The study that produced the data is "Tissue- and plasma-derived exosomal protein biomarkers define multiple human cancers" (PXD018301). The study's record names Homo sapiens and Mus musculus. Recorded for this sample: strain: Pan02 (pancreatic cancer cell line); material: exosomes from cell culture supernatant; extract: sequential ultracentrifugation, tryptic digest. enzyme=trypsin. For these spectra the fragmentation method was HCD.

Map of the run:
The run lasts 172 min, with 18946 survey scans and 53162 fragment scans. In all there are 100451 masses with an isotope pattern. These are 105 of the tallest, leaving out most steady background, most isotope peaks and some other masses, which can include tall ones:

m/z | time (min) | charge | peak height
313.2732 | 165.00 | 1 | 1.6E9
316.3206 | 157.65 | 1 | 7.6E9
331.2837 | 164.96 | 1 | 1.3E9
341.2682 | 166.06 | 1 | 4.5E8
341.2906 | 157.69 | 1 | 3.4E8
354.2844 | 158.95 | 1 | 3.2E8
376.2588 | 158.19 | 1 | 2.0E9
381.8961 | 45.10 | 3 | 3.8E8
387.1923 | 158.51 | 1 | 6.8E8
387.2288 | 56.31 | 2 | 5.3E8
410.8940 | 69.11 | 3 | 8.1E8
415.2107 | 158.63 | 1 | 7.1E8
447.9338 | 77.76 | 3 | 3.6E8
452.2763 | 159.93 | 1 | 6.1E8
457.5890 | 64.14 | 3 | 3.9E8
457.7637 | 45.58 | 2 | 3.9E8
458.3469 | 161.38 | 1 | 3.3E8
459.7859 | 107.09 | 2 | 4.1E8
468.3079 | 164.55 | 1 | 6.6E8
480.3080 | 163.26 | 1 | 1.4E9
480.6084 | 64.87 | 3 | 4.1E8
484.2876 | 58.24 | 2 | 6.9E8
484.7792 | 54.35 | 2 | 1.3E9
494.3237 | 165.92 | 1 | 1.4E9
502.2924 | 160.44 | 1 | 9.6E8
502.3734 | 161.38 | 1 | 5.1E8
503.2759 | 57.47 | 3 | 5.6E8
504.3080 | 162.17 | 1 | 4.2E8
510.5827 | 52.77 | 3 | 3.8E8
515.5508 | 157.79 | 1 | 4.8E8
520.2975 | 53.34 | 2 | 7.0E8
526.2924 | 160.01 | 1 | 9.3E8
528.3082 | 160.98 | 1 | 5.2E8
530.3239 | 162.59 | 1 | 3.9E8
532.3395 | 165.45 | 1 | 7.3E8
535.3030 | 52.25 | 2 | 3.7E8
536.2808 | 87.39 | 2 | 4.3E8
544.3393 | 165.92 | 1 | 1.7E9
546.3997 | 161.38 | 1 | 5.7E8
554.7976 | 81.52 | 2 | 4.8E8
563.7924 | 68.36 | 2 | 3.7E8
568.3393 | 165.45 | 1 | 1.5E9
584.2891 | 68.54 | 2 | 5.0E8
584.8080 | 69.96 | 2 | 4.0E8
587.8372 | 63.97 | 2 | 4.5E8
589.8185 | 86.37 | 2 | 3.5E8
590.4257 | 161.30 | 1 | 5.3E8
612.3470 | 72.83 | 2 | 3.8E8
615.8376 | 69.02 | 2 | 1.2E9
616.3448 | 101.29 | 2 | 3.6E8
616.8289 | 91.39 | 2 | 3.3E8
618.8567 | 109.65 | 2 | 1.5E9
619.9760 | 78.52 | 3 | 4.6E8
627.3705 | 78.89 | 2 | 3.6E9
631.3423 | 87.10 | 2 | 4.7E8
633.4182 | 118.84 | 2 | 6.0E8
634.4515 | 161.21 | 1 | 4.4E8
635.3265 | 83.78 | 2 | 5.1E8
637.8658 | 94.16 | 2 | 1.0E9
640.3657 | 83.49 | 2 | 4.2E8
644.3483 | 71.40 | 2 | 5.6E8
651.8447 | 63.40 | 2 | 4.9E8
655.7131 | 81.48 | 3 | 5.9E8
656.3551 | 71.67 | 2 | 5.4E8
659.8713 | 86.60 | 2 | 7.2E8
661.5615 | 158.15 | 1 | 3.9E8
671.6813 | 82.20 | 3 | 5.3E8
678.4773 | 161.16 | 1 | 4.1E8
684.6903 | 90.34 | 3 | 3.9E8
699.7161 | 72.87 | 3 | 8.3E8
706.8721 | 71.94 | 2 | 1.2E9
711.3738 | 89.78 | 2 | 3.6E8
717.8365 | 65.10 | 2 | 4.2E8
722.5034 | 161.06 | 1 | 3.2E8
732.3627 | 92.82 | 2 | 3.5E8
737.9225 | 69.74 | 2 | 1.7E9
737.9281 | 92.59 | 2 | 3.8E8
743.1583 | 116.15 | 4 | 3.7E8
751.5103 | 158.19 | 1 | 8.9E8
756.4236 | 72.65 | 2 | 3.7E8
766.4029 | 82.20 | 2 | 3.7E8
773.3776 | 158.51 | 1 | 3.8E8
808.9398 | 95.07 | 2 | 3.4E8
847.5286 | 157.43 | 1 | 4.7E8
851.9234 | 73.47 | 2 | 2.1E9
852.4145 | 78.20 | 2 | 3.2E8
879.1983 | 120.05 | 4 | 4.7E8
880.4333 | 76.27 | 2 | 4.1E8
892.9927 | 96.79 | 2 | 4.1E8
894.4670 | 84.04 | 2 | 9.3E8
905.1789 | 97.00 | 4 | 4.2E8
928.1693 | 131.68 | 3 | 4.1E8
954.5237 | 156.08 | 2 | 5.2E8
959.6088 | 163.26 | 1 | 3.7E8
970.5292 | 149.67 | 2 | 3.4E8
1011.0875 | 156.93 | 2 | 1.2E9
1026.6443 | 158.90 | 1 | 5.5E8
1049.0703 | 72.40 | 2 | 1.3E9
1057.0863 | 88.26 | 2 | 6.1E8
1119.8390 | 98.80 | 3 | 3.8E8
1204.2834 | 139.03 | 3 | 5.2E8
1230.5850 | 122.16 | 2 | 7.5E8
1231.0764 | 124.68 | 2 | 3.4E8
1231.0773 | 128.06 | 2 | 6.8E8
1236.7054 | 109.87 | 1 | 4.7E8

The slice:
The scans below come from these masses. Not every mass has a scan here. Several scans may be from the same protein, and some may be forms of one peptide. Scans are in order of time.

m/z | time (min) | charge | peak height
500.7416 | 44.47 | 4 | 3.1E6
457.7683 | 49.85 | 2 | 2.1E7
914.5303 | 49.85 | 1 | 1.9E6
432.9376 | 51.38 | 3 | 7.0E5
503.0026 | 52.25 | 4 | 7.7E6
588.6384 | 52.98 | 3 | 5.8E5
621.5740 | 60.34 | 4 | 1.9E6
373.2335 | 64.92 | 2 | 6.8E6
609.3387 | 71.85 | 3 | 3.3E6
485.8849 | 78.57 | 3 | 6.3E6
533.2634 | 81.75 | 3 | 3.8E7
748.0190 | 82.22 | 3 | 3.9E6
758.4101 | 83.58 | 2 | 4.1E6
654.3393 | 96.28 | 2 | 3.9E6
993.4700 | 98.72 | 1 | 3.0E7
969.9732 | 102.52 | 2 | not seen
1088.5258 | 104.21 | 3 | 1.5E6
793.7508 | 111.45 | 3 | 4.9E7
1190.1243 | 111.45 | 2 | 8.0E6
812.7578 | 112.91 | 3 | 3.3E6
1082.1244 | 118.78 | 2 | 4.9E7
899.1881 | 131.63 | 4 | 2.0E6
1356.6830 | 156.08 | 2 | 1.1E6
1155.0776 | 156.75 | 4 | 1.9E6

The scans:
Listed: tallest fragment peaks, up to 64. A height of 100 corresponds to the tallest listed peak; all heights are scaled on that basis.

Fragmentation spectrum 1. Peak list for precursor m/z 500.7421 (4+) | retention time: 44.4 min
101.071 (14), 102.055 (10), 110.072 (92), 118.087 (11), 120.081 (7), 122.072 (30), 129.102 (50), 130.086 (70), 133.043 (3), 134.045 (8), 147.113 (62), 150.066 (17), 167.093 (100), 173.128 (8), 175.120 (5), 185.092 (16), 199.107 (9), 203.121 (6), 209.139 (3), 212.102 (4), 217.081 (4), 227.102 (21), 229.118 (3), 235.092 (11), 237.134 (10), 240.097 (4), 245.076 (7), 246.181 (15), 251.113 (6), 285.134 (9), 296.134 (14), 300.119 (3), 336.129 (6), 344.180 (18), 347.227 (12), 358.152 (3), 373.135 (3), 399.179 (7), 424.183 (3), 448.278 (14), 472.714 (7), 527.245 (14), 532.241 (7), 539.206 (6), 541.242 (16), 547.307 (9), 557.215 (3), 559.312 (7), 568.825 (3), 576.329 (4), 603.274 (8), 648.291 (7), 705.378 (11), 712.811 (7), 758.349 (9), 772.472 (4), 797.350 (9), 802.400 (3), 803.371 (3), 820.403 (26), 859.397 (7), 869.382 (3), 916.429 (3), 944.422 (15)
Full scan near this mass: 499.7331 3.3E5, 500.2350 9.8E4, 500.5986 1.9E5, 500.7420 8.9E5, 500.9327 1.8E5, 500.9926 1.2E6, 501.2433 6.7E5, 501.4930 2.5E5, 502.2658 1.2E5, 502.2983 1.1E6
Explained peaks: 147.113: y1, 246.181: y2, 347.227: y3, 448.278: y4, 576.329: y5, 705.378: y6, 820.403: y7, 296.134: b2, 797.350: b6, 399.179: b6²⁺, 944.422: b7, 472.714: b7²⁺, 541.242: b8²⁺, 648.291: b10²⁺, 712.811: b11²⁺, 129.102: y1-H2O, 130.086: y1-NH3, 559.312: y5-NH3, 803.371: y7-NH3, 532.241: b8-H2O²⁺, 869.382: b14-NH3²⁺, 167.093: a1, 916.429: a7, 209.139: int(HV-CO), 217.081: int(DE-CO), 237.134: int(HV), 245.076: int(DE), 285.134: int(FH), 373.135: int(DEQ), 101.071: immonium Q, 102.055: immonium E, 110.072: immonium H, 120.081: immonium F
ID: (cam)-HTTERDFHVDEQTTVK
Estimated probability: 50%
Alternatives: H(cam)TTERDFHVDEQTTVK, probability 20%
Too few site-determining ions to place the modification firmly.

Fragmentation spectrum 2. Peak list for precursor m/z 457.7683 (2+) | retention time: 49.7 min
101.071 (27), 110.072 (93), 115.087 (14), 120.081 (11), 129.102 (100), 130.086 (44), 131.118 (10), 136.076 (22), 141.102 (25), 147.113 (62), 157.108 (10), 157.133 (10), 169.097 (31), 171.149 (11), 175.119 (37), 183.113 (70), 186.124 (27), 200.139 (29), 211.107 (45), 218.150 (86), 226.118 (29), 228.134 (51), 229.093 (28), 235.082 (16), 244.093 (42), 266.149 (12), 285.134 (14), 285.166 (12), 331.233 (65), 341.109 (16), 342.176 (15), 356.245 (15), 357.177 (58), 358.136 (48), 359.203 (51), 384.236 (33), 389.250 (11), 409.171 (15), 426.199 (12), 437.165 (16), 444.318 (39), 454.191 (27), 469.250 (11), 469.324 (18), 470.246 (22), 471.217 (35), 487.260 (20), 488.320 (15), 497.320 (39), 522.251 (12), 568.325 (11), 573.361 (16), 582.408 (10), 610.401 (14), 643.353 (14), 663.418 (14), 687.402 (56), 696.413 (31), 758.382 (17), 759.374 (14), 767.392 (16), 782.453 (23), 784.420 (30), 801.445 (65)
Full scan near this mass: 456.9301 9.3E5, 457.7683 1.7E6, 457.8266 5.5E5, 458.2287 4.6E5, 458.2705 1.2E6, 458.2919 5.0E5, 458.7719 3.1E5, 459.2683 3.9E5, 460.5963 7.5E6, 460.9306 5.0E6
Explained peaks: 147.113: y1, 218.150: y2, 331.233: y3, 444.318: y4, 573.361: y5, 687.402: y6, 801.445: y7, 228.134: b2, 342.176: b3, 471.217: b4, 129.102: y1-H2O, 130.086: y1-NH3, 784.420: y7-NH3, 211.107: b2-NH3, 454.191: b4-NH3, 200.139: a2, 357.177: int(NEL), 358.136: int(NNE)
ID: LNNELLAK
Estimated probability: 99%

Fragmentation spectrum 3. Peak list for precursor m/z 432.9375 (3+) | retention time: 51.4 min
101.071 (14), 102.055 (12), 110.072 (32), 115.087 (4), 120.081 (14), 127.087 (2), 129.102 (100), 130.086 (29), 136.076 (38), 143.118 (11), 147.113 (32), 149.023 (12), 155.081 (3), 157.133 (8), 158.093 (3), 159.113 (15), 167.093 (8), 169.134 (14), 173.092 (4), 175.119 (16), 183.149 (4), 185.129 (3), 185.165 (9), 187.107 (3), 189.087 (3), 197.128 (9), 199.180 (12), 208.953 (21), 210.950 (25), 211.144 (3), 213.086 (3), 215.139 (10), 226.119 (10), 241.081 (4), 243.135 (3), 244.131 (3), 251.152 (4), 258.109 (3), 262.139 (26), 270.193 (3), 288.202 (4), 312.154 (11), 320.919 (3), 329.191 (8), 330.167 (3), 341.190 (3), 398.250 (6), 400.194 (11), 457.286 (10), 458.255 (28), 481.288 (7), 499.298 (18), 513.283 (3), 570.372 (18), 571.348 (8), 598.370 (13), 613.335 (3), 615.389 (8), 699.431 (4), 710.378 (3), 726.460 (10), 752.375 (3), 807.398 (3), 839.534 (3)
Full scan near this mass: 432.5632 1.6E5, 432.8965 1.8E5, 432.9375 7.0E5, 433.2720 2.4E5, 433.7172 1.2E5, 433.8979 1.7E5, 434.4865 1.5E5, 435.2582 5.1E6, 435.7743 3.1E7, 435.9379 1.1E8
Explained peaks: 147.113: y1, 262.139: y2, 458.255: y4, 571.348: y5, 699.431: y6, 270.193: b2, 398.250: b3, 499.298: b4, 598.370: b5, 726.460: b6, 129.102: y1-H2O, 130.086: y1-NH3, 244.131: y2-H2O, 127.087: b2-NH3²⁺, 481.288: b4-H2O, 570.372: a5, 312.154: int(PVD), 101.071: immonium Q
ID: RLQTVKLPVDK
Estimated probability: 99%

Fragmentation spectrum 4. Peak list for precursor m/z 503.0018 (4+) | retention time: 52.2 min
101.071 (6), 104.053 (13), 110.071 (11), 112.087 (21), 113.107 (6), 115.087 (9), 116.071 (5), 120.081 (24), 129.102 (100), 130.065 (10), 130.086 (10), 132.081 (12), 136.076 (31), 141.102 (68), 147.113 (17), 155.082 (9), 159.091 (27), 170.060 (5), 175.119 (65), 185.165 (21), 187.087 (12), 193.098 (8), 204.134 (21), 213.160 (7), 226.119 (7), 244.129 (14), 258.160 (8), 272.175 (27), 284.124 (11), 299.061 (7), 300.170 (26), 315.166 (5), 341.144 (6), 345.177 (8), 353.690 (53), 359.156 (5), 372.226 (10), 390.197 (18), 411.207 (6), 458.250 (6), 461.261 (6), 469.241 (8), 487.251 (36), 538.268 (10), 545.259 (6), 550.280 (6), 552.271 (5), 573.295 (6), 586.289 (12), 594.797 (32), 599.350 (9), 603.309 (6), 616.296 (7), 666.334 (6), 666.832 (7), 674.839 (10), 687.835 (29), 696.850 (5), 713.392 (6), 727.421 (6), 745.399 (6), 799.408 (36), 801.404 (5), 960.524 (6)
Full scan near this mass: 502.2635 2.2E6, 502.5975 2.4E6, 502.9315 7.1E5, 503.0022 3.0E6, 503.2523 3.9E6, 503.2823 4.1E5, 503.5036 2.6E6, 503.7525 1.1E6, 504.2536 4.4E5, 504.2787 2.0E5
Explained peaks: no ion series assigned
ID: no reliable match

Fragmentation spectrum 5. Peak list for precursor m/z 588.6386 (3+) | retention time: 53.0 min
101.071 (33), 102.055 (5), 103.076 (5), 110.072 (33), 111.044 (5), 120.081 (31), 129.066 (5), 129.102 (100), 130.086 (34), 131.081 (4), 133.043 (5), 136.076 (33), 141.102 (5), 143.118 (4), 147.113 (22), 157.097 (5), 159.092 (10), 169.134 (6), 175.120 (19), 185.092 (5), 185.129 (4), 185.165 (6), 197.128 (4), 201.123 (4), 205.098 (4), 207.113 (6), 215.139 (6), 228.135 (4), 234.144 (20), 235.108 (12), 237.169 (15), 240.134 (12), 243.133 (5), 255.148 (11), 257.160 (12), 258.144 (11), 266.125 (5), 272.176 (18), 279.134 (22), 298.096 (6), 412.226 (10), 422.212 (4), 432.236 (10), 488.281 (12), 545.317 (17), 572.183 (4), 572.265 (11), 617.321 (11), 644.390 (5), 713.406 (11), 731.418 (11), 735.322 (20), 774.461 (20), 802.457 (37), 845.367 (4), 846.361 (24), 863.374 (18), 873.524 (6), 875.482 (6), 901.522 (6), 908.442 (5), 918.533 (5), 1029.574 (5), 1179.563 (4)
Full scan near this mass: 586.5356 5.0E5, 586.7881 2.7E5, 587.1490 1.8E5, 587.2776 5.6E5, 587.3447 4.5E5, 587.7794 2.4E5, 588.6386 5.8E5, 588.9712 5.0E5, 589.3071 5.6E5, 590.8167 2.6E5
Explained peaks: 147.113: y1, 412.226: y3, 572.265: y4, 735.322: y5, 863.374: y6, 432.236: b3, 545.317: b4, 644.390: b5, 731.418: b6, 802.457: b7, 901.522: b8, 1029.574: b9, 129.102: y1-H2O, 130.086: y1-NH3, 257.160: y2-H2O, 258.144: y2-NH3, 846.361: y6-NH3, 713.406: b6-H2O, 774.461: a7, 873.524: a8, 228.135: int(VQ), 266.125: int(HQ), 298.096: int(C(cam)H), 101.071: immonium Q, 110.072: immonium H, 120.081: immonium F, 133.043: immonium C(cam), 136.076: immonium Y
ID: FRQIVSAVQYC(cam)HQK
Estimated probability: 99%

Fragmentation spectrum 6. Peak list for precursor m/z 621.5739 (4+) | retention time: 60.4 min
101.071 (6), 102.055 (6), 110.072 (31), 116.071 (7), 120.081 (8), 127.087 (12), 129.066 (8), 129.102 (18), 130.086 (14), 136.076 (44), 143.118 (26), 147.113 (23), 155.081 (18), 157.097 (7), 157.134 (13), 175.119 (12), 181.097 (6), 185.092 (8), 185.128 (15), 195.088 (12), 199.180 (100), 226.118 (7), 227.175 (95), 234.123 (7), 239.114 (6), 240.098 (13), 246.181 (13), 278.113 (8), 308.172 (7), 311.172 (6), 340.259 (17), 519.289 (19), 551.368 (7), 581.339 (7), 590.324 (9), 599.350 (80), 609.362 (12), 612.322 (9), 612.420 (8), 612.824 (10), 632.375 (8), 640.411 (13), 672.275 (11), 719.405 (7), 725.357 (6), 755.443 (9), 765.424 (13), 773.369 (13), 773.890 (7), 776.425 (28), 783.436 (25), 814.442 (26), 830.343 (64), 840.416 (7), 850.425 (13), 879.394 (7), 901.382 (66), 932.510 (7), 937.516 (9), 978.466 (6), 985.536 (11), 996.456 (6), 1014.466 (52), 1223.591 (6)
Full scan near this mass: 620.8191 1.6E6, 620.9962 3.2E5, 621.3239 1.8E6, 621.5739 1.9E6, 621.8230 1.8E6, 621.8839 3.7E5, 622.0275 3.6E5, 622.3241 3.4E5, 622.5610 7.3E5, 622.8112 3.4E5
Explained peaks: 147.113: y1, 519.289: y4, 632.375: y5, 719.405: y6, 776.425: y7, 850.425: y16²⁺, 599.350: b5, 783.436: b7, 937.516: b9, 129.102: y1-H2O, 130.086: y1-NH3, 127.087: b2-NH3²⁺, 581.339: b5-H2O, 765.424: b7-H2O, 755.443: a7, 101.071: immonium Q, 102.055: immonium E
ID: LRTLDPSPGPPQSC(cam)TVGSLSERK at M+1
Estimated probability: 90%

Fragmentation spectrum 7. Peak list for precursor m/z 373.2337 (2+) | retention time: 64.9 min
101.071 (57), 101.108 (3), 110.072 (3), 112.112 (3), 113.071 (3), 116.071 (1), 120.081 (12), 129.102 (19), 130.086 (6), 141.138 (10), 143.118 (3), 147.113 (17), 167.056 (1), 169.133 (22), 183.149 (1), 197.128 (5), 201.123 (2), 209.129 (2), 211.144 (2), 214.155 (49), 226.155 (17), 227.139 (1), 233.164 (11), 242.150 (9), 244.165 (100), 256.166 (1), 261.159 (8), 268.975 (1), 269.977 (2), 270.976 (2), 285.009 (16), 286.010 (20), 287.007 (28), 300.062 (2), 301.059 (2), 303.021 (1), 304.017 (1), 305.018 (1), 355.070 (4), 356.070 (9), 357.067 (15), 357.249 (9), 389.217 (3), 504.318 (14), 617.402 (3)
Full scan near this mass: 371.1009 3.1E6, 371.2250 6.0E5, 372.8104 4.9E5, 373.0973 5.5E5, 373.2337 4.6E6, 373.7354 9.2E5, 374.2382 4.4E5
Explained peaks: 147.113: y1, 244.165: y2, 357.249: y3, 504.318: y4, 617.402: y5, 242.150: b3, 389.217: b4, 129.102: y1-H2O, 130.086: y1-NH3, 226.155: y2-H2O, 227.139: y2-NH3, 101.071: a2, 214.155: a3, 183.149: int(IP-CO), 211.144: int(IP), 233.164: int(IF-CO), 261.159: int(IF), 101.108: immonium K, 120.081: immonium F
ID: AGIFIPK
Estimated probability: 99%

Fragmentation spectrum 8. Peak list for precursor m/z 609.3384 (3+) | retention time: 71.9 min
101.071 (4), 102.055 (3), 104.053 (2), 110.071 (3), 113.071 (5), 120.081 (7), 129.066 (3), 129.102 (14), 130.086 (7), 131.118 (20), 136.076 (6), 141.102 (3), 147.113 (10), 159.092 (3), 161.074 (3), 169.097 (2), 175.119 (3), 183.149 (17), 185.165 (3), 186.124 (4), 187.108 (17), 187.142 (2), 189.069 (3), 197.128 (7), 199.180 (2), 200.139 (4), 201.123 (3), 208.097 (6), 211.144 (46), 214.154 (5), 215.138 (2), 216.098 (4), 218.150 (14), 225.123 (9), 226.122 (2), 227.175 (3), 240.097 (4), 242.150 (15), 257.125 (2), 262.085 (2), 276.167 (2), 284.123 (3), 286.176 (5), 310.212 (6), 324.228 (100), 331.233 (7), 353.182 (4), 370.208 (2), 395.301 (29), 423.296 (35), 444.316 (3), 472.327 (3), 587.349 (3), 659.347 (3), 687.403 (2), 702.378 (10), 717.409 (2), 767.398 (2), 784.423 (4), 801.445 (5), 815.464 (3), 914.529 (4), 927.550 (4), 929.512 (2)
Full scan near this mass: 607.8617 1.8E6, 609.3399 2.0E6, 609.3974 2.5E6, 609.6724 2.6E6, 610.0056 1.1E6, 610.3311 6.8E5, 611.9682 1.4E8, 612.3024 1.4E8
Explained peaks: 147.113: y1, 218.150: y2, 331.233: y3, 444.316: y4, 687.403: y6, 801.445: y7, 914.529: y8, 242.150: b2, 370.208: b3, 129.102: y1-H2O, 130.086: y1-NH3, 200.139: y2-H2O, 201.123: y2-NH3, 784.423: y7-NH3, 225.123: b2-NH3, 353.182: b3-NH3, 214.154: a2, 101.071: immonium Q, 102.055: immonium E
ID: LQQLEDK(cam)LNNELLAK
Estimated probability: 35%
Alternatives: LQQLE(cam)DKLNNELLAK, probability 20%; LQQLED(cam)KLNNELLAK, probability 20%
Too few site-determining ions to place the modification firmly.

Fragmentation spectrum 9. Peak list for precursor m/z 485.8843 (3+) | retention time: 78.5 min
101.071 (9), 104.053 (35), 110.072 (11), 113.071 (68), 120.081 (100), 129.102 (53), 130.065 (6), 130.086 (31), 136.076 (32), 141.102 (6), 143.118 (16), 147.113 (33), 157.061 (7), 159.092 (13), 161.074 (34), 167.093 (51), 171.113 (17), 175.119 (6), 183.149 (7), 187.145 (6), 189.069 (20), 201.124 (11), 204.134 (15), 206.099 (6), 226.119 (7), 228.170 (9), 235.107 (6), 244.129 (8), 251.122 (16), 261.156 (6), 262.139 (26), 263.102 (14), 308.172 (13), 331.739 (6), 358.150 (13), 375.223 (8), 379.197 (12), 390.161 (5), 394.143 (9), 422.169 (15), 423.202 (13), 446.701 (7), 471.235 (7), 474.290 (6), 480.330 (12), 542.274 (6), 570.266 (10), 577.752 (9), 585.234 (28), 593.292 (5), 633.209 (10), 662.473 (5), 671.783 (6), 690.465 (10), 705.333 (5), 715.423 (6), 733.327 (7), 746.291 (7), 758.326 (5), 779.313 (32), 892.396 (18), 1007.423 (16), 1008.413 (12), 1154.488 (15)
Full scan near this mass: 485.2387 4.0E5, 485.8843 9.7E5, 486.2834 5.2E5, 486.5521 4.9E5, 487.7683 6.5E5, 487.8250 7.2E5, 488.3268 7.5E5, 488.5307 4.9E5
Explained peaks: 147.113: y1, 262.139: y2, 422.169: y3, 585.234: y4, 779.313: y5, 390.161: y5²⁺, 892.396: y6, 446.701: y6²⁺, 1007.423: y7, 1154.488: y8, 577.752: y8²⁺, 671.783: y10²⁺, 171.113: b2, 129.102: y1-H2O, 130.086: y1-NH3, 244.129: y2-H2O, 143.118: a2, 161.074: int(GM-CO), 189.069: int(GM), 235.107: int(FD-CO), 263.102: int(FD), 308.172: int(LH(cam)), 358.150: int(H(cam)Y), 394.143: int(MFD), 471.235: int(LH(cam)Y), 570.266: int(FDLH(cam)), 633.209: int(H(cam)YC(cam)D), 104.053: immonium M, 110.072: immonium H, 120.081: immonium F, 136.076: immonium Y
ID: LGMFDLH(cam)YC(cam)DK
Estimated probability: 90%

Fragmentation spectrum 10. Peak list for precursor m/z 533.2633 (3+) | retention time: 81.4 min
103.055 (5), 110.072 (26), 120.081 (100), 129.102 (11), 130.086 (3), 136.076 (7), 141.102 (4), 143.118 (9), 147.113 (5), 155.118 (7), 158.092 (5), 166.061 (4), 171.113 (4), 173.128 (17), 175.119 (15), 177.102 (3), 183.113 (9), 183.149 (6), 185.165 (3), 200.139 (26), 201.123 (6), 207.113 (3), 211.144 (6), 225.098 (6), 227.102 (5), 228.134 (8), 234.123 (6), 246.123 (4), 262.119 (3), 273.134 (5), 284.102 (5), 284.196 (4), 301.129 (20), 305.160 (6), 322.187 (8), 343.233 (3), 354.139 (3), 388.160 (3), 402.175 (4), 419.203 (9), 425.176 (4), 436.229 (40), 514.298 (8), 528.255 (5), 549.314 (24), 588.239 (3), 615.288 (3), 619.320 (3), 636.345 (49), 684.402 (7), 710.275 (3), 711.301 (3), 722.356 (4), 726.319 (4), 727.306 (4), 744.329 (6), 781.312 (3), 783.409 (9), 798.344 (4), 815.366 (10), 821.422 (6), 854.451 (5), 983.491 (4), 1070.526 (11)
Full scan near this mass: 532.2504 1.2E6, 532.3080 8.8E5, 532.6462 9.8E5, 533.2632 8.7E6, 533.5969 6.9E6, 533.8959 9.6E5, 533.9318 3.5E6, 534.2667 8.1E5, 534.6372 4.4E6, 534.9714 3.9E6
Explained peaks: 175.119: y1, 322.187: y2, 436.229: y3, 549.314: y4, 636.345: y5, 783.409: y6, 854.451: y7, 983.491: y8, 1070.526: y9, 228.134: b2, 528.255: b4, 615.288: b5, 744.329: b6, 815.366: b7, 158.092: y1-NH3, 305.160: y2-NH3, 419.203: y3-NH3, 619.320: y5-NH3, 726.319: b6-H2O, 727.306: b6-NH3, 798.344: b7-NH3, 200.139: a2, 173.128: int(SI-CO), 183.113: int(SI-H2O), 201.123: int(SI), 225.098: int(HS), 234.123: int(NF-CO), 262.119: int(NF), 273.134: int(YH-CO), 301.129: int(YH), 354.139: int(HSE), 388.160: int(YHS), 425.176: int(HSEA), 110.072: immonium H, 120.081: immonium F, 136.076: immonium Y
ID: NLYHSEAFSINFR
Estimated probability: 99%

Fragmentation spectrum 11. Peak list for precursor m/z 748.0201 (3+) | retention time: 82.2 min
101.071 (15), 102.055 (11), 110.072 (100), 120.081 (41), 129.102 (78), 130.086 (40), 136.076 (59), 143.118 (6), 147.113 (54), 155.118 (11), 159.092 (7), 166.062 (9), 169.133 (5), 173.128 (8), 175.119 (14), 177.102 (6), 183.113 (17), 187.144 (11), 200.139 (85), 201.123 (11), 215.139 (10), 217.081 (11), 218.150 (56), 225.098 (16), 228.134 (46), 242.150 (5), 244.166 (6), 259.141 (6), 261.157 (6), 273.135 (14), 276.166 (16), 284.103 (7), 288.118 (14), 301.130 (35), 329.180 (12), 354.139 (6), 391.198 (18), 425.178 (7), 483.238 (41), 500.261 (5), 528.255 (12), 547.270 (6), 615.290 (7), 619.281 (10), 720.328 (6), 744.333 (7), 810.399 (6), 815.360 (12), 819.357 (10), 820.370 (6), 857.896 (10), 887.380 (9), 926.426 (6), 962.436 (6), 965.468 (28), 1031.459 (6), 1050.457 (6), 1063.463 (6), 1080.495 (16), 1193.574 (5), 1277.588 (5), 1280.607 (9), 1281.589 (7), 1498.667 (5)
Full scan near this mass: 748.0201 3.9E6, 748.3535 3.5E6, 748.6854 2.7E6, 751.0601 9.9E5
Against scan 10, the neutral mass is about 644.27 Da heavier. Recurring here: scan 10's b2, b4, b5, b6 and b7. Shifted by that mass: that scan's y3 to 1080.495 (y9 here), y4 to 1193.574 (y10 here), y5 to 1280.607 (y11 here).
Explained peaks: 147.113: y1, 218.150: y2, 547.270: y5, 965.468: y8, 483.238: y8²⁺, 1080.495: y9, 1193.574: y10, 1280.607: y11, 857.896: y15²⁺, 926.426: y16²⁺, 228.134: b2, 391.198: b3, 528.255: b4, 615.290: b5, 744.333: b6, 815.360: b7, 962.436: b8, 1277.588: b11, 129.102: y1-H2O, 130.086: y1-NH3, 201.123: y2-NH3, 329.180: y3-H2O, 1063.463: y9-NH3, 1031.459: b9-H2O, 200.139: a2, 500.261: a4, 217.081: int(SE), 225.098: int(HS), 273.135: int(YH-CO), 288.118: int(SEA), 301.130: int(YH), 354.139: int(HSE), 425.178: int(HSEA), 102.055: immonium E, 110.072: immonium H, 120.081: immonium F, 136.076: immonium Y
ID: NLYHSEAFSIN(deam)FRDAEEAK
Estimated probability: 99%

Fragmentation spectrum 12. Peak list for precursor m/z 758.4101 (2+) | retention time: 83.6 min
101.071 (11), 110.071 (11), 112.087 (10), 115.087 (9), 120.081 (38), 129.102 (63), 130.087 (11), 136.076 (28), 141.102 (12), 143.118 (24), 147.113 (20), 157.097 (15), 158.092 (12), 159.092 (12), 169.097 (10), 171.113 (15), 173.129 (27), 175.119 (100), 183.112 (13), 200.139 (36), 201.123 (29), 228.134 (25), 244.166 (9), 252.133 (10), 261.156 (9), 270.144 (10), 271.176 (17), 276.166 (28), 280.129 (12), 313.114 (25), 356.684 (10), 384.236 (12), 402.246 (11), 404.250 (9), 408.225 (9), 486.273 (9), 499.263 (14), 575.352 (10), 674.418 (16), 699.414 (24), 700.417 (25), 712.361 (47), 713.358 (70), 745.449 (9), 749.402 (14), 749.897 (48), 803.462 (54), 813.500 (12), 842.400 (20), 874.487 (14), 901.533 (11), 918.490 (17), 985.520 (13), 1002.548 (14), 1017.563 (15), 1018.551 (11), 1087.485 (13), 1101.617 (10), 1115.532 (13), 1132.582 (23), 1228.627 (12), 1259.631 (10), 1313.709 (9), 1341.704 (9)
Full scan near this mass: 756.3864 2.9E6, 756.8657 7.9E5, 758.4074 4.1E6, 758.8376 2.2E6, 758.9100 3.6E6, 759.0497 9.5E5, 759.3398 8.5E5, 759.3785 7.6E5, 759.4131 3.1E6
Explained peaks: 175.119: y1, 575.352: y5, 674.418: y6, 803.462: y7, 918.490: y8, 1017.563: y9, 1132.582: y10, 228.134: b2, 384.236: b3, 499.263: b4, 713.358: b6, 842.400: b7, 1115.532: b10, 1228.627: b11, 1341.704: b12, 158.092: y1-NH3, 271.176: y2-NH3, 200.139: a2, 1313.709: a12, 749.402: p-H2O²⁺, 749.897: p-NH3²⁺, 173.129: int(SL-CO), 183.112: int(SL-H2O), 201.123: int(SL), 112.087: immonium R-NH3
ID: NLRDVDEVSSLLR
Estimated probability: 99%

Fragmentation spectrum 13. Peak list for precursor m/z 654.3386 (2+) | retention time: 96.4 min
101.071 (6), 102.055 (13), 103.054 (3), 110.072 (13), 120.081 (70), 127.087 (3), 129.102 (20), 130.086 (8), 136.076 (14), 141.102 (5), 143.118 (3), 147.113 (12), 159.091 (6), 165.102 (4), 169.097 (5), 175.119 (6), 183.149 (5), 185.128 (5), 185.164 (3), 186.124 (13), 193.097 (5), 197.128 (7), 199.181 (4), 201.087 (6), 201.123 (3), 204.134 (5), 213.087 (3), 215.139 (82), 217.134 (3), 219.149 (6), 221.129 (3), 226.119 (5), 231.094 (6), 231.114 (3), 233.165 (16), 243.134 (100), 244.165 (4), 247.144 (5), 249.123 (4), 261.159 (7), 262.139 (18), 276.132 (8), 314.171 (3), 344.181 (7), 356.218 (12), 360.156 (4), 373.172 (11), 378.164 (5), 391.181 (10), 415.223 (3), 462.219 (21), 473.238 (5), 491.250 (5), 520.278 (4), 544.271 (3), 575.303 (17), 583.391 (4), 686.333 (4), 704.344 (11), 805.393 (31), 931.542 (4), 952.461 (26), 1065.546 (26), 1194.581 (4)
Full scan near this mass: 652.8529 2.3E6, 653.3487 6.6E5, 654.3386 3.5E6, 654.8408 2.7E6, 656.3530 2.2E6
Explained peaks: 147.113: y1, 262.139: y2, 391.181: y3, 462.219: y4, 575.303: y5, 704.344: y6, 805.393: y7, 952.461: y8, 1065.546: y9, 1194.581: y10, 243.134: b2, 356.218: b3, 129.102: y1-H2O, 130.086: y1-NH3, 373.172: y3-H2O, 686.333: y6-H2O, 215.139: a2, 185.128: int(LA), 201.087: int(AE), 221.129: int(FT-CO), 231.114: int(FT-H2O), 233.165: int(LF-CO), 249.123: int(FT), 261.159: int(LF), 314.171: int(ELA), 344.181: int(TEL), 360.156: int(FTE-H2O), 378.164: int(FTE), 491.250: int(ELFT), 102.055: immonium E, 120.081: immonium F
ID: LELFTELAEDK
Estimated probability: 99%

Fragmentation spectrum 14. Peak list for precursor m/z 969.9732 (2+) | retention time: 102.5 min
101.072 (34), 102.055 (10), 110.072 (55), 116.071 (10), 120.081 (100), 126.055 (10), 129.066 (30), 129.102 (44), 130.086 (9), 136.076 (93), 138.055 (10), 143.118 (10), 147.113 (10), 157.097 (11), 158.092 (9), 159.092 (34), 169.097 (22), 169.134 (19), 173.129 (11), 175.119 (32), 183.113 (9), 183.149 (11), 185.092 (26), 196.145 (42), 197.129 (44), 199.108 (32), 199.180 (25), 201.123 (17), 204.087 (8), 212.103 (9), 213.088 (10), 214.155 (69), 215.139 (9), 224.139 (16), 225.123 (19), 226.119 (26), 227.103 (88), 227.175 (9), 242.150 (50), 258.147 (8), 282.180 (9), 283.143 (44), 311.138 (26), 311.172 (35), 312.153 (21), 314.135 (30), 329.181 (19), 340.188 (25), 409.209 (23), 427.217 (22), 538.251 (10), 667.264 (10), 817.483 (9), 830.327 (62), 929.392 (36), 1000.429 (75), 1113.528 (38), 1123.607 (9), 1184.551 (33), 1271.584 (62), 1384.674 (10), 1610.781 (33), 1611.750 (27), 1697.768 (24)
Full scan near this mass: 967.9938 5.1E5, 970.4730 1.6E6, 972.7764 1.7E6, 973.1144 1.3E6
Explained peaks: 175.119: y1, 667.264: y5, 830.327: y6, 929.392: y7, 1000.429: y8, 1113.528: y9, 1184.551: y10, 1271.584: y11, 1384.674: y12, 1610.781: y14, 1697.768: y15, 242.150: b2, 329.181: b3, 158.092: y1-NH3, 224.139: b2-H2O, 225.123: b2-NH3, 311.172: b3-H2O, 312.153: b3-NH3, 409.209: b4-NH3, 538.251: b5-NH3, 101.072: a1, 214.155: a2, 157.097: int(SP-CO), 173.129: int(IS-CO), 183.113: int(IS-H2O), 185.092: int(SP), 199.108: int(PE-CO), 201.123: int(IS), 227.103: int(PE), 314.135: int(SPE), 340.188: int(PEL), 427.217: int(ISPE), 102.055: immonium E, 136.076: immonium Y
ID: QISPELSALAVYC(cam)C(cam)ATR
Estimated probability: 99%

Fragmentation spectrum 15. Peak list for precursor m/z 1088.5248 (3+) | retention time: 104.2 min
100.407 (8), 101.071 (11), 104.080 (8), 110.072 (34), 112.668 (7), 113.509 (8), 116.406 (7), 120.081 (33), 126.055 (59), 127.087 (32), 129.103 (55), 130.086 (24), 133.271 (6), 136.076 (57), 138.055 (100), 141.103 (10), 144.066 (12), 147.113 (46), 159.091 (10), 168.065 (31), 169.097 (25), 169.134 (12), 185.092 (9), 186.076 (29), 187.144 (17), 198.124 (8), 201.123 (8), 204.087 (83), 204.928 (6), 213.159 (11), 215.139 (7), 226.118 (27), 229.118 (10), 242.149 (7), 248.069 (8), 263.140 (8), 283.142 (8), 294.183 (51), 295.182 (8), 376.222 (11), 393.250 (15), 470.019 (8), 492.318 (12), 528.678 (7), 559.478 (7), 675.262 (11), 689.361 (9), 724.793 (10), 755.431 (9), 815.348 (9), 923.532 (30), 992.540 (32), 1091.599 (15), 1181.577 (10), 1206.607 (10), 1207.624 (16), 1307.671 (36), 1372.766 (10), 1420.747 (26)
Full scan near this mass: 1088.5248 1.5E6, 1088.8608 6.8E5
Explained peaks: 147.113: y1, 294.183: y2, 393.250: y3, 492.318: y4, 992.540: y9, 1091.599: y10, 1307.671: y12, 215.139: b2, 129.103: y1-H2O, 130.086: y1-NH3, 376.222: y3-NH3, 187.144: a2, 101.071: immonium Q, 110.072: immonium H, 120.081: immonium F, 136.076: immonium Y
ID: LTPPVQEEMGHC(cam)DSVYLSEVGDTQVVVFK
Estimated probability: 90%

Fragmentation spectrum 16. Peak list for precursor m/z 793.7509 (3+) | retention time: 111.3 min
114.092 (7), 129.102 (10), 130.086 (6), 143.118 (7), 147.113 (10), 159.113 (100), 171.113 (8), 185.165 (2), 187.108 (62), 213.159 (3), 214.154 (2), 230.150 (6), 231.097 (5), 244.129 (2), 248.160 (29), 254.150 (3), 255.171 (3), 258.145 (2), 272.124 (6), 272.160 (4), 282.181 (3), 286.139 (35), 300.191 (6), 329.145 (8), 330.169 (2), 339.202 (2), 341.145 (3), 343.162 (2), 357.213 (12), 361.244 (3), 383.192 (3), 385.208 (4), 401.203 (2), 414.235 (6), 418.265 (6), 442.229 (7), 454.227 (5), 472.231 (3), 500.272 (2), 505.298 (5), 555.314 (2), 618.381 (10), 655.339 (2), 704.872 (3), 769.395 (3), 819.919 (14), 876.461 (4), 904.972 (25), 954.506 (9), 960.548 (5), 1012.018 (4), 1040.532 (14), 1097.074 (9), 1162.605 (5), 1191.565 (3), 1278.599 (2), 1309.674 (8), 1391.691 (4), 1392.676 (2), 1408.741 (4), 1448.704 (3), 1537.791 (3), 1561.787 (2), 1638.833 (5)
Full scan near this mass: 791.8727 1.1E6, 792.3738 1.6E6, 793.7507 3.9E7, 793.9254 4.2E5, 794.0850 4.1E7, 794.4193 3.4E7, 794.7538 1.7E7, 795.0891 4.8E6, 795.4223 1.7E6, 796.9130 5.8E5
Explained peaks: 147.113: y1, 248.160: y2, 361.244: y3, 418.265: y4, 505.298: y5, 618.381: y6, 960.548: y9, 1162.605: y11, 1309.674: y12, 655.339: y12²⁺, 1408.741: y13, 704.872: y13²⁺, 1537.791: y14, 769.395: y14²⁺, 1638.833: y15, 819.919: y15²⁺, 876.461: y16²⁺, 904.972: y17²⁺, 954.506: y18²⁺, 1012.018: y19²⁺, 1040.532: y20²⁺, 1097.074: y21²⁺, 187.108: b2, 300.191: b3, 357.213: b4, 129.102: y1-H2O, 130.086: y1-NH3, 230.150: y2-H2O, 282.181: b3-H2O, 339.202: b4-H2O, 454.227: b5-H2O, 159.113: a2, 143.118: int(LG-CO), 171.113: int(LG), 185.165: int(VL-CO), 213.159: int(VL), 231.097: int(TE), 254.150: int(GIT-H2O), 258.145: int(LSG), 272.124: int(GDV), 272.160: int(GIT), 286.139: int(LGD), 329.145: int(GDVG), 385.208: int(VLGD), 401.203: int(GITE)
ID: SVLGDVGITEVFSDRADLSGITK
Estimated probability: 99%

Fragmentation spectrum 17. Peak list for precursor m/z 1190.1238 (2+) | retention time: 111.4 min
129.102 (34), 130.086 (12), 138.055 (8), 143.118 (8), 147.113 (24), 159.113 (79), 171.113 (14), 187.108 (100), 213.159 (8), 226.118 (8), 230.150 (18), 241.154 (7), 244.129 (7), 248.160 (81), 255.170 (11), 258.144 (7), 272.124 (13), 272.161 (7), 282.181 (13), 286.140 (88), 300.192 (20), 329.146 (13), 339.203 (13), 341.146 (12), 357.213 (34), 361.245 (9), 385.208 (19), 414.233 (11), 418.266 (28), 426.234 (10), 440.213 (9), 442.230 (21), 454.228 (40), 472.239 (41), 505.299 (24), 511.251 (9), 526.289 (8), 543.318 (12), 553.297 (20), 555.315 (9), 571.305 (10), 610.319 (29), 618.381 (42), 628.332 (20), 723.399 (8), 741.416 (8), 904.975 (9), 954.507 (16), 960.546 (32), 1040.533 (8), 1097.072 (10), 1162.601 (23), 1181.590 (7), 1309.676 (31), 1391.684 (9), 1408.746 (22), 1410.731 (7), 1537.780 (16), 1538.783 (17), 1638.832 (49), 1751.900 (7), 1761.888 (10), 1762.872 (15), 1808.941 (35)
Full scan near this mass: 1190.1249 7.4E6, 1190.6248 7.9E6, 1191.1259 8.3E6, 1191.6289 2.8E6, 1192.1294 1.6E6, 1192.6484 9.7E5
Same neutral mass as scan 16, at another charge and at about the same time. Shared peaks include scan 16's y12, y13, y14, y15, y17²⁺, y18²⁺, y20²⁺ and y21²⁺.
Explained peaks: 147.113: y1, 248.160: y2, 361.245: y3, 418.266: y4, 505.299: y5, 618.381: y6, 960.546: y9, 1162.601: y11, 1309.676: y12, 1408.746: y13, 1537.780: y14, 1638.832: y15, 1751.900: y16, 1808.941: y17, 904.975: y17²⁺, 954.507: y18²⁺, 1040.533: y20²⁺, 1097.072: y21²⁺, 187.108: b2, 300.192: b3, 357.213: b4, 472.239: b5, 571.305: b6, 628.332: b7, 741.416: b8, 129.102: y1-H2O, 130.086: y1-NH3, 230.150: y2-H2O, 282.181: b3-H2O, 339.203: b4-H2O, 454.228: b5-H2O, 553.297: b6-H2O, 610.319: b7-H2O, 723.399: b8-H2O, 159.113: a2, 543.318: a6, 143.118: int(LG-CO), 171.113: int(LG), 213.159: int(VL), 258.144: int(LSG), 272.124: int(GDV), 272.161: int(GIT), 286.140: int(LGD), 329.146: int(GDVG), 385.208: int(VLGD), 1538.783: y14+i
ID: SVLGDVGITEVFSDRADLSGITK
Estimated probability: 99%

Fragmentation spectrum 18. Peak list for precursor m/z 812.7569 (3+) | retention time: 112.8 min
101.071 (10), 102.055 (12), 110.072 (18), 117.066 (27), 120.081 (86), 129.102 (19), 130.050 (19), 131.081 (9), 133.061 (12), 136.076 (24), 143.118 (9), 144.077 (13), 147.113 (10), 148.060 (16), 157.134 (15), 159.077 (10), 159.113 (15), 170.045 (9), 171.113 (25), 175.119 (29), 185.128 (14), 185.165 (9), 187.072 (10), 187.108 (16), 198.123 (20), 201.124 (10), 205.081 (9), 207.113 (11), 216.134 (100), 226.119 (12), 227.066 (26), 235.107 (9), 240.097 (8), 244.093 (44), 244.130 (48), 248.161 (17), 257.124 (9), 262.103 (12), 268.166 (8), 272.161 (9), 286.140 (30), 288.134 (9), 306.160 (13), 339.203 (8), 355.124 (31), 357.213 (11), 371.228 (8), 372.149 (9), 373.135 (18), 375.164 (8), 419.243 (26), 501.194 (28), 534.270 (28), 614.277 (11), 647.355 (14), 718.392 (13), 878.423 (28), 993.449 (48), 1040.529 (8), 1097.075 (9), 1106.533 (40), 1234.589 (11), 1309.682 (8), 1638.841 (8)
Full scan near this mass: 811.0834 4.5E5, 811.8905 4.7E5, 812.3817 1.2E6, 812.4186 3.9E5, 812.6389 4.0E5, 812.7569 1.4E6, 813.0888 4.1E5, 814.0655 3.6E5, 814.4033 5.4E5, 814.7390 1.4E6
Explained peaks: 147.113: y1, 248.161: y2, 1309.682: y12, 1638.841: y15, 1040.529: y20²⁺, 1097.075: y21²⁺, 244.130: b2, 357.213: b3, 129.102: y1-H2O, 201.124: y4-NH3²⁺, 226.119: b2-H2O, 339.203: b3-H2O, 117.066: a1, 216.134: a2, 272.161: int(GIT), 286.140: int(LGD), 371.228: int(VGIT), 102.055: immonium E, 120.081: immonium F
ID: (cam)-SVLGDVGITEVFSDRADLSGITK
Estimated probability: 35%

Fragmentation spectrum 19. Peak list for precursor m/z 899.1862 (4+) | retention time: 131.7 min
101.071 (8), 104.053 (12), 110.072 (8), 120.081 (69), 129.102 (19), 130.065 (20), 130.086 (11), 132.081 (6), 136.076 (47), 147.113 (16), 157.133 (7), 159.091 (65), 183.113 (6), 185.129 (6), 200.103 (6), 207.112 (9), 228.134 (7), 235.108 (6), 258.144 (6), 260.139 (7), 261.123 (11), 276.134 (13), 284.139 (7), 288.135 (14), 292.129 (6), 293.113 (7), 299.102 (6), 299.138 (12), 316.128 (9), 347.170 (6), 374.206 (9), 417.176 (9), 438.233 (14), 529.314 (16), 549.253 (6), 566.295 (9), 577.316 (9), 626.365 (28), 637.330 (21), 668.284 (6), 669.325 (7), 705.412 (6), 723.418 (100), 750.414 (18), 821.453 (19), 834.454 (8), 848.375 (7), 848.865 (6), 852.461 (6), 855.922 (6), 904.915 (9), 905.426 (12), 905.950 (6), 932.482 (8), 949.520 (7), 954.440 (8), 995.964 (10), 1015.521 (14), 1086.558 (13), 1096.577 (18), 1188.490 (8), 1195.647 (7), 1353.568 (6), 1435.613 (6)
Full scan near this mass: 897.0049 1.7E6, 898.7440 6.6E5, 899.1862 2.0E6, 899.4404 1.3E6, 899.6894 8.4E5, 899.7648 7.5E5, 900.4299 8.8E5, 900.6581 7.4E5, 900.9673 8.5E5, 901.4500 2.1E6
Explained peaks: 147.113: y1, 821.453: y7, 905.950: y16²⁺, 626.365: b6, 723.418: b7, 129.102: y1-H2O, 130.086: y1-NH3, 932.482: y8-H2O, 954.440: y17-NH3²⁺, 200.103: b4-NH3²⁺, 705.412: b7-H2O, 110.072: immonium H, 136.076: immonium Y
ID: SARTPLPTVNERDTENHTSVDGYTEPHIQ(deam)PTK at M+2
Estimated probability: 45%
Alternatives: SARTPLPTVNERDTEN(deam)HTSVDGYTEPHIQPTK at M+2, probability 5%

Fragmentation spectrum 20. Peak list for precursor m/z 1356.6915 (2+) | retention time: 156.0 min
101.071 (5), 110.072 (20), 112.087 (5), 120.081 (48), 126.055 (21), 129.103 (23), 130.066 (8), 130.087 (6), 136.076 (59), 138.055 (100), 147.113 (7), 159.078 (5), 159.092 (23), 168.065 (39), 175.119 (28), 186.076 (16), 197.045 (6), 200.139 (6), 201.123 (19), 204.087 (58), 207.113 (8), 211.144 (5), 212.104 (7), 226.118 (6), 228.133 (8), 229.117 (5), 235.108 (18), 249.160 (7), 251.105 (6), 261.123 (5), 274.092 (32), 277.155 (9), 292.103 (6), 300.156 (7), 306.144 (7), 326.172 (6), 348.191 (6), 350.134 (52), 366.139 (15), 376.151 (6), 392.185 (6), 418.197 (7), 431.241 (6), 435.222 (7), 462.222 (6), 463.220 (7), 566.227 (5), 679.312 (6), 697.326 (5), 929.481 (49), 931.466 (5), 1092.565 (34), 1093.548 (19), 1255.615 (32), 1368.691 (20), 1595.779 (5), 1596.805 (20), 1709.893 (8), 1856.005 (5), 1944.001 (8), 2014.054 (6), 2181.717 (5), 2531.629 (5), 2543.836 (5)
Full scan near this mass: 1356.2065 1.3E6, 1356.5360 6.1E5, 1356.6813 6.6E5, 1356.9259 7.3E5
Explained peaks: 175.119: y1, 929.481: y7, 1092.565: y8, 1255.615: y9, 1368.691: y10, 1596.805: y12, 1709.893: y13, 1944.001: y15, 235.108: b2, 350.134: b3, 463.220: b4, 697.326: b6, 679.312: b6-H2O, 207.113: a2, 435.222: a4, 300.156: int(ADL), 306.144: int(YAA), 348.191: int(LYA), 112.087: immonium R-NH3, 120.081: immonium F, 136.076: immonium Y
ID: YADLYAASFIN(deam)LLYYPFSYLFR at M+1
Estimated probability: 75%
Alternatives: YADLYAASFINLLYYPFSYLFR at M+2, probability 15%
A deamidated peptide is hard to tell from a heavier isotope of the unmodified one.

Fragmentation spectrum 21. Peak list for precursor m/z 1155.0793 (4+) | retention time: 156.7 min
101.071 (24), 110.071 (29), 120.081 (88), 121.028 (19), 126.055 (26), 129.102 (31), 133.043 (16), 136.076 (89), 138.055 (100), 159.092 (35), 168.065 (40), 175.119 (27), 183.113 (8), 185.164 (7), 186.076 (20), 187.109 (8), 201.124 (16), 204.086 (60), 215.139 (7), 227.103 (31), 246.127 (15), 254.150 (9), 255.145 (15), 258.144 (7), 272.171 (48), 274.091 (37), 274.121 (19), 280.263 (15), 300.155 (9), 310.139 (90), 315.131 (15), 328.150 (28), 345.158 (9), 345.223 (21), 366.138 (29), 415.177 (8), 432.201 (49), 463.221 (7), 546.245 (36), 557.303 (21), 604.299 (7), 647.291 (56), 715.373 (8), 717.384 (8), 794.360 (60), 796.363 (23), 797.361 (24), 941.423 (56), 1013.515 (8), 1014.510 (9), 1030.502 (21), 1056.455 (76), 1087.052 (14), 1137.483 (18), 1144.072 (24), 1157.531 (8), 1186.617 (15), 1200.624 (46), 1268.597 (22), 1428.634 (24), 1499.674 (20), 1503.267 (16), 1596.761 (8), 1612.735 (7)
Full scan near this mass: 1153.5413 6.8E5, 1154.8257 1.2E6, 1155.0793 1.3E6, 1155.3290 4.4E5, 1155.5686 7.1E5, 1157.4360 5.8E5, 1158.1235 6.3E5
Explained peaks: 175.119: y1, 272.171: y2, 432.201: y3, 546.245: y4, 647.291: y5, 794.360: y6, 941.423: y7, 1056.455: y8, 1268.597: y10, 1428.634: y11, 1499.674: y12, 1013.515: b16²⁺, 1087.052: b17²⁺, 1144.072: b18²⁺, 1200.624: b19²⁺, 255.145: y2-NH3, 415.177: y3-NH3, 215.139: int(TL), 227.103: int(PE), 246.127: int(C(cam)L-CO), 274.121: int(C(cam)L), 310.139: int(PET-H2O), 328.150: int(PET), 345.158: int(LAC(cam)), 604.299: int(PETYL), 717.384: int(PETYLL), 101.071: immonium Q, 120.081: immonium F, 133.043: immonium C(cam), 136.076: immonium Y
ID: FIQRDDTERFYILNTLFNLPETYLLAC(cam)LVDFFTNC(cam)PR at M+2
Estimated probability: 90%

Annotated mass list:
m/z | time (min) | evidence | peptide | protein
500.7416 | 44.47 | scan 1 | (cam)-HTTERDFHVDEQTTVK (uncertain) | SERPINA1 of Bos taurus, a contaminant, if the peptide is right
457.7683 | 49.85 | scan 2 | LNNELLAK | SERPINA1 of Bos taurus, a contaminant
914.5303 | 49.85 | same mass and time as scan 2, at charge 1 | LNNELLAK | SERPINA1 of Bos taurus, a contaminant
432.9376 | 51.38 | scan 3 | RLQTVKLPVDK | Rgn
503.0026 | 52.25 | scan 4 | not assigned | -
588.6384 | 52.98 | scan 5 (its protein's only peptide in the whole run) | FRQIVSAVQYC(cam)HQK | MARK1 (or a close relative) (rests on one peptide)
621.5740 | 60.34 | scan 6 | LRTLDPSPGPPQSC(cam)TVGSLSERK at M+1 | Plcd3
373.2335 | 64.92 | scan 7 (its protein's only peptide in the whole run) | AGIFIPK | Wdr64 (rests on one peptide)
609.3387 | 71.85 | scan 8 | LQQLEDK(cam)LNNELLAK (only a guess) | SERPINA1 of Bos taurus, a contaminant, if the peptide is right
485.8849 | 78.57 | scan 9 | LGMFDLH(cam)YC(cam)DK | SERPINA1 of Bos taurus, a contaminant
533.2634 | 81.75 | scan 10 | NLYHSEAFSINFR | SERPINA1 of Bos taurus, a contaminant
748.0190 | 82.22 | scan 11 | NLYHSEAFSIN(deam)FRDAEEAK | SERPINA1 of Bos taurus, a contaminant
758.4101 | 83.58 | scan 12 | NLRDVDEVSSLLR | Cct8
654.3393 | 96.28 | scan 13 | LELFTELAEDK | Hsp90aa1
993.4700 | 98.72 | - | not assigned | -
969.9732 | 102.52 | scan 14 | QISPELSALAVYC(cam)C(cam)ATR | Plcd3
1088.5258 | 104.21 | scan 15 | LTPPVQEEMGHC(cam)DSVYLSEVGDTQVVVFK | Cct8
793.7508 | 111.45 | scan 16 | SVLGDVGITEVFSDRADLSGITK | SERPINA1 of Bos taurus, a contaminant
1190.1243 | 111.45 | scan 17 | SVLGDVGITEVFSDRADLSGITK | SERPINA1 of Bos taurus, a contaminant
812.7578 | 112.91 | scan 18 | (cam)-SVLGDVGITEVFSDRADLSGITK (only a guess) | SERPINA1 of Bos taurus, a contaminant, if the peptide is right
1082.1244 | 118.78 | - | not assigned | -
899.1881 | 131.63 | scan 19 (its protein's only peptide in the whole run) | SARTPLPTVNERDTENHTSVDGYTEPHIQ(deam)PTK at M+2 (only a guess) | MARK1, if the peptide is right (rests on one peptide)
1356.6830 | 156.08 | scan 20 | YADLYAASFIN(deam)LLYYPFSYLFR at M+1 (uncertain) | Nt5c2
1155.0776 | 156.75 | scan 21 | FIQRDDTERFYILNTLFNLPETYLLAC(cam)LVDFFTNC(cam)PR at M+2 | Nt5c2

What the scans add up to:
- Scans 2, 9, 10, 11, 16 and 17: 5 peptides of Alpha-1-antiproteinase (SERPINA1, P34955, Bos taurus), a common contaminant. These scans cover residues 158-176, 246-256, 289-296 and 323-345 of its 416 residues. Scans 1, 8 and 18 may belong here too.
- Scans 6 and 14: 2 peptides of 1-phosphatidylinositol 4,5-bisphosphate phosphodiesterase delta-3 (Plcd3, Q8K2J0). These scans cover residues 519-558 of its 785 residues.
- Scans 12 and 15: 2 peptides of T-complex protein 1 subunit theta (Cct8, P42932). These scans cover residues 153-165 and 336-364 of its 548 residues.
- Scans 20 and 21: 2 peptides of Cytosolic purine 5'-nucleotidase (Nt5c2, Q3V1L4). These scans cover residues 141-177 and 457-478 of its 560 residues.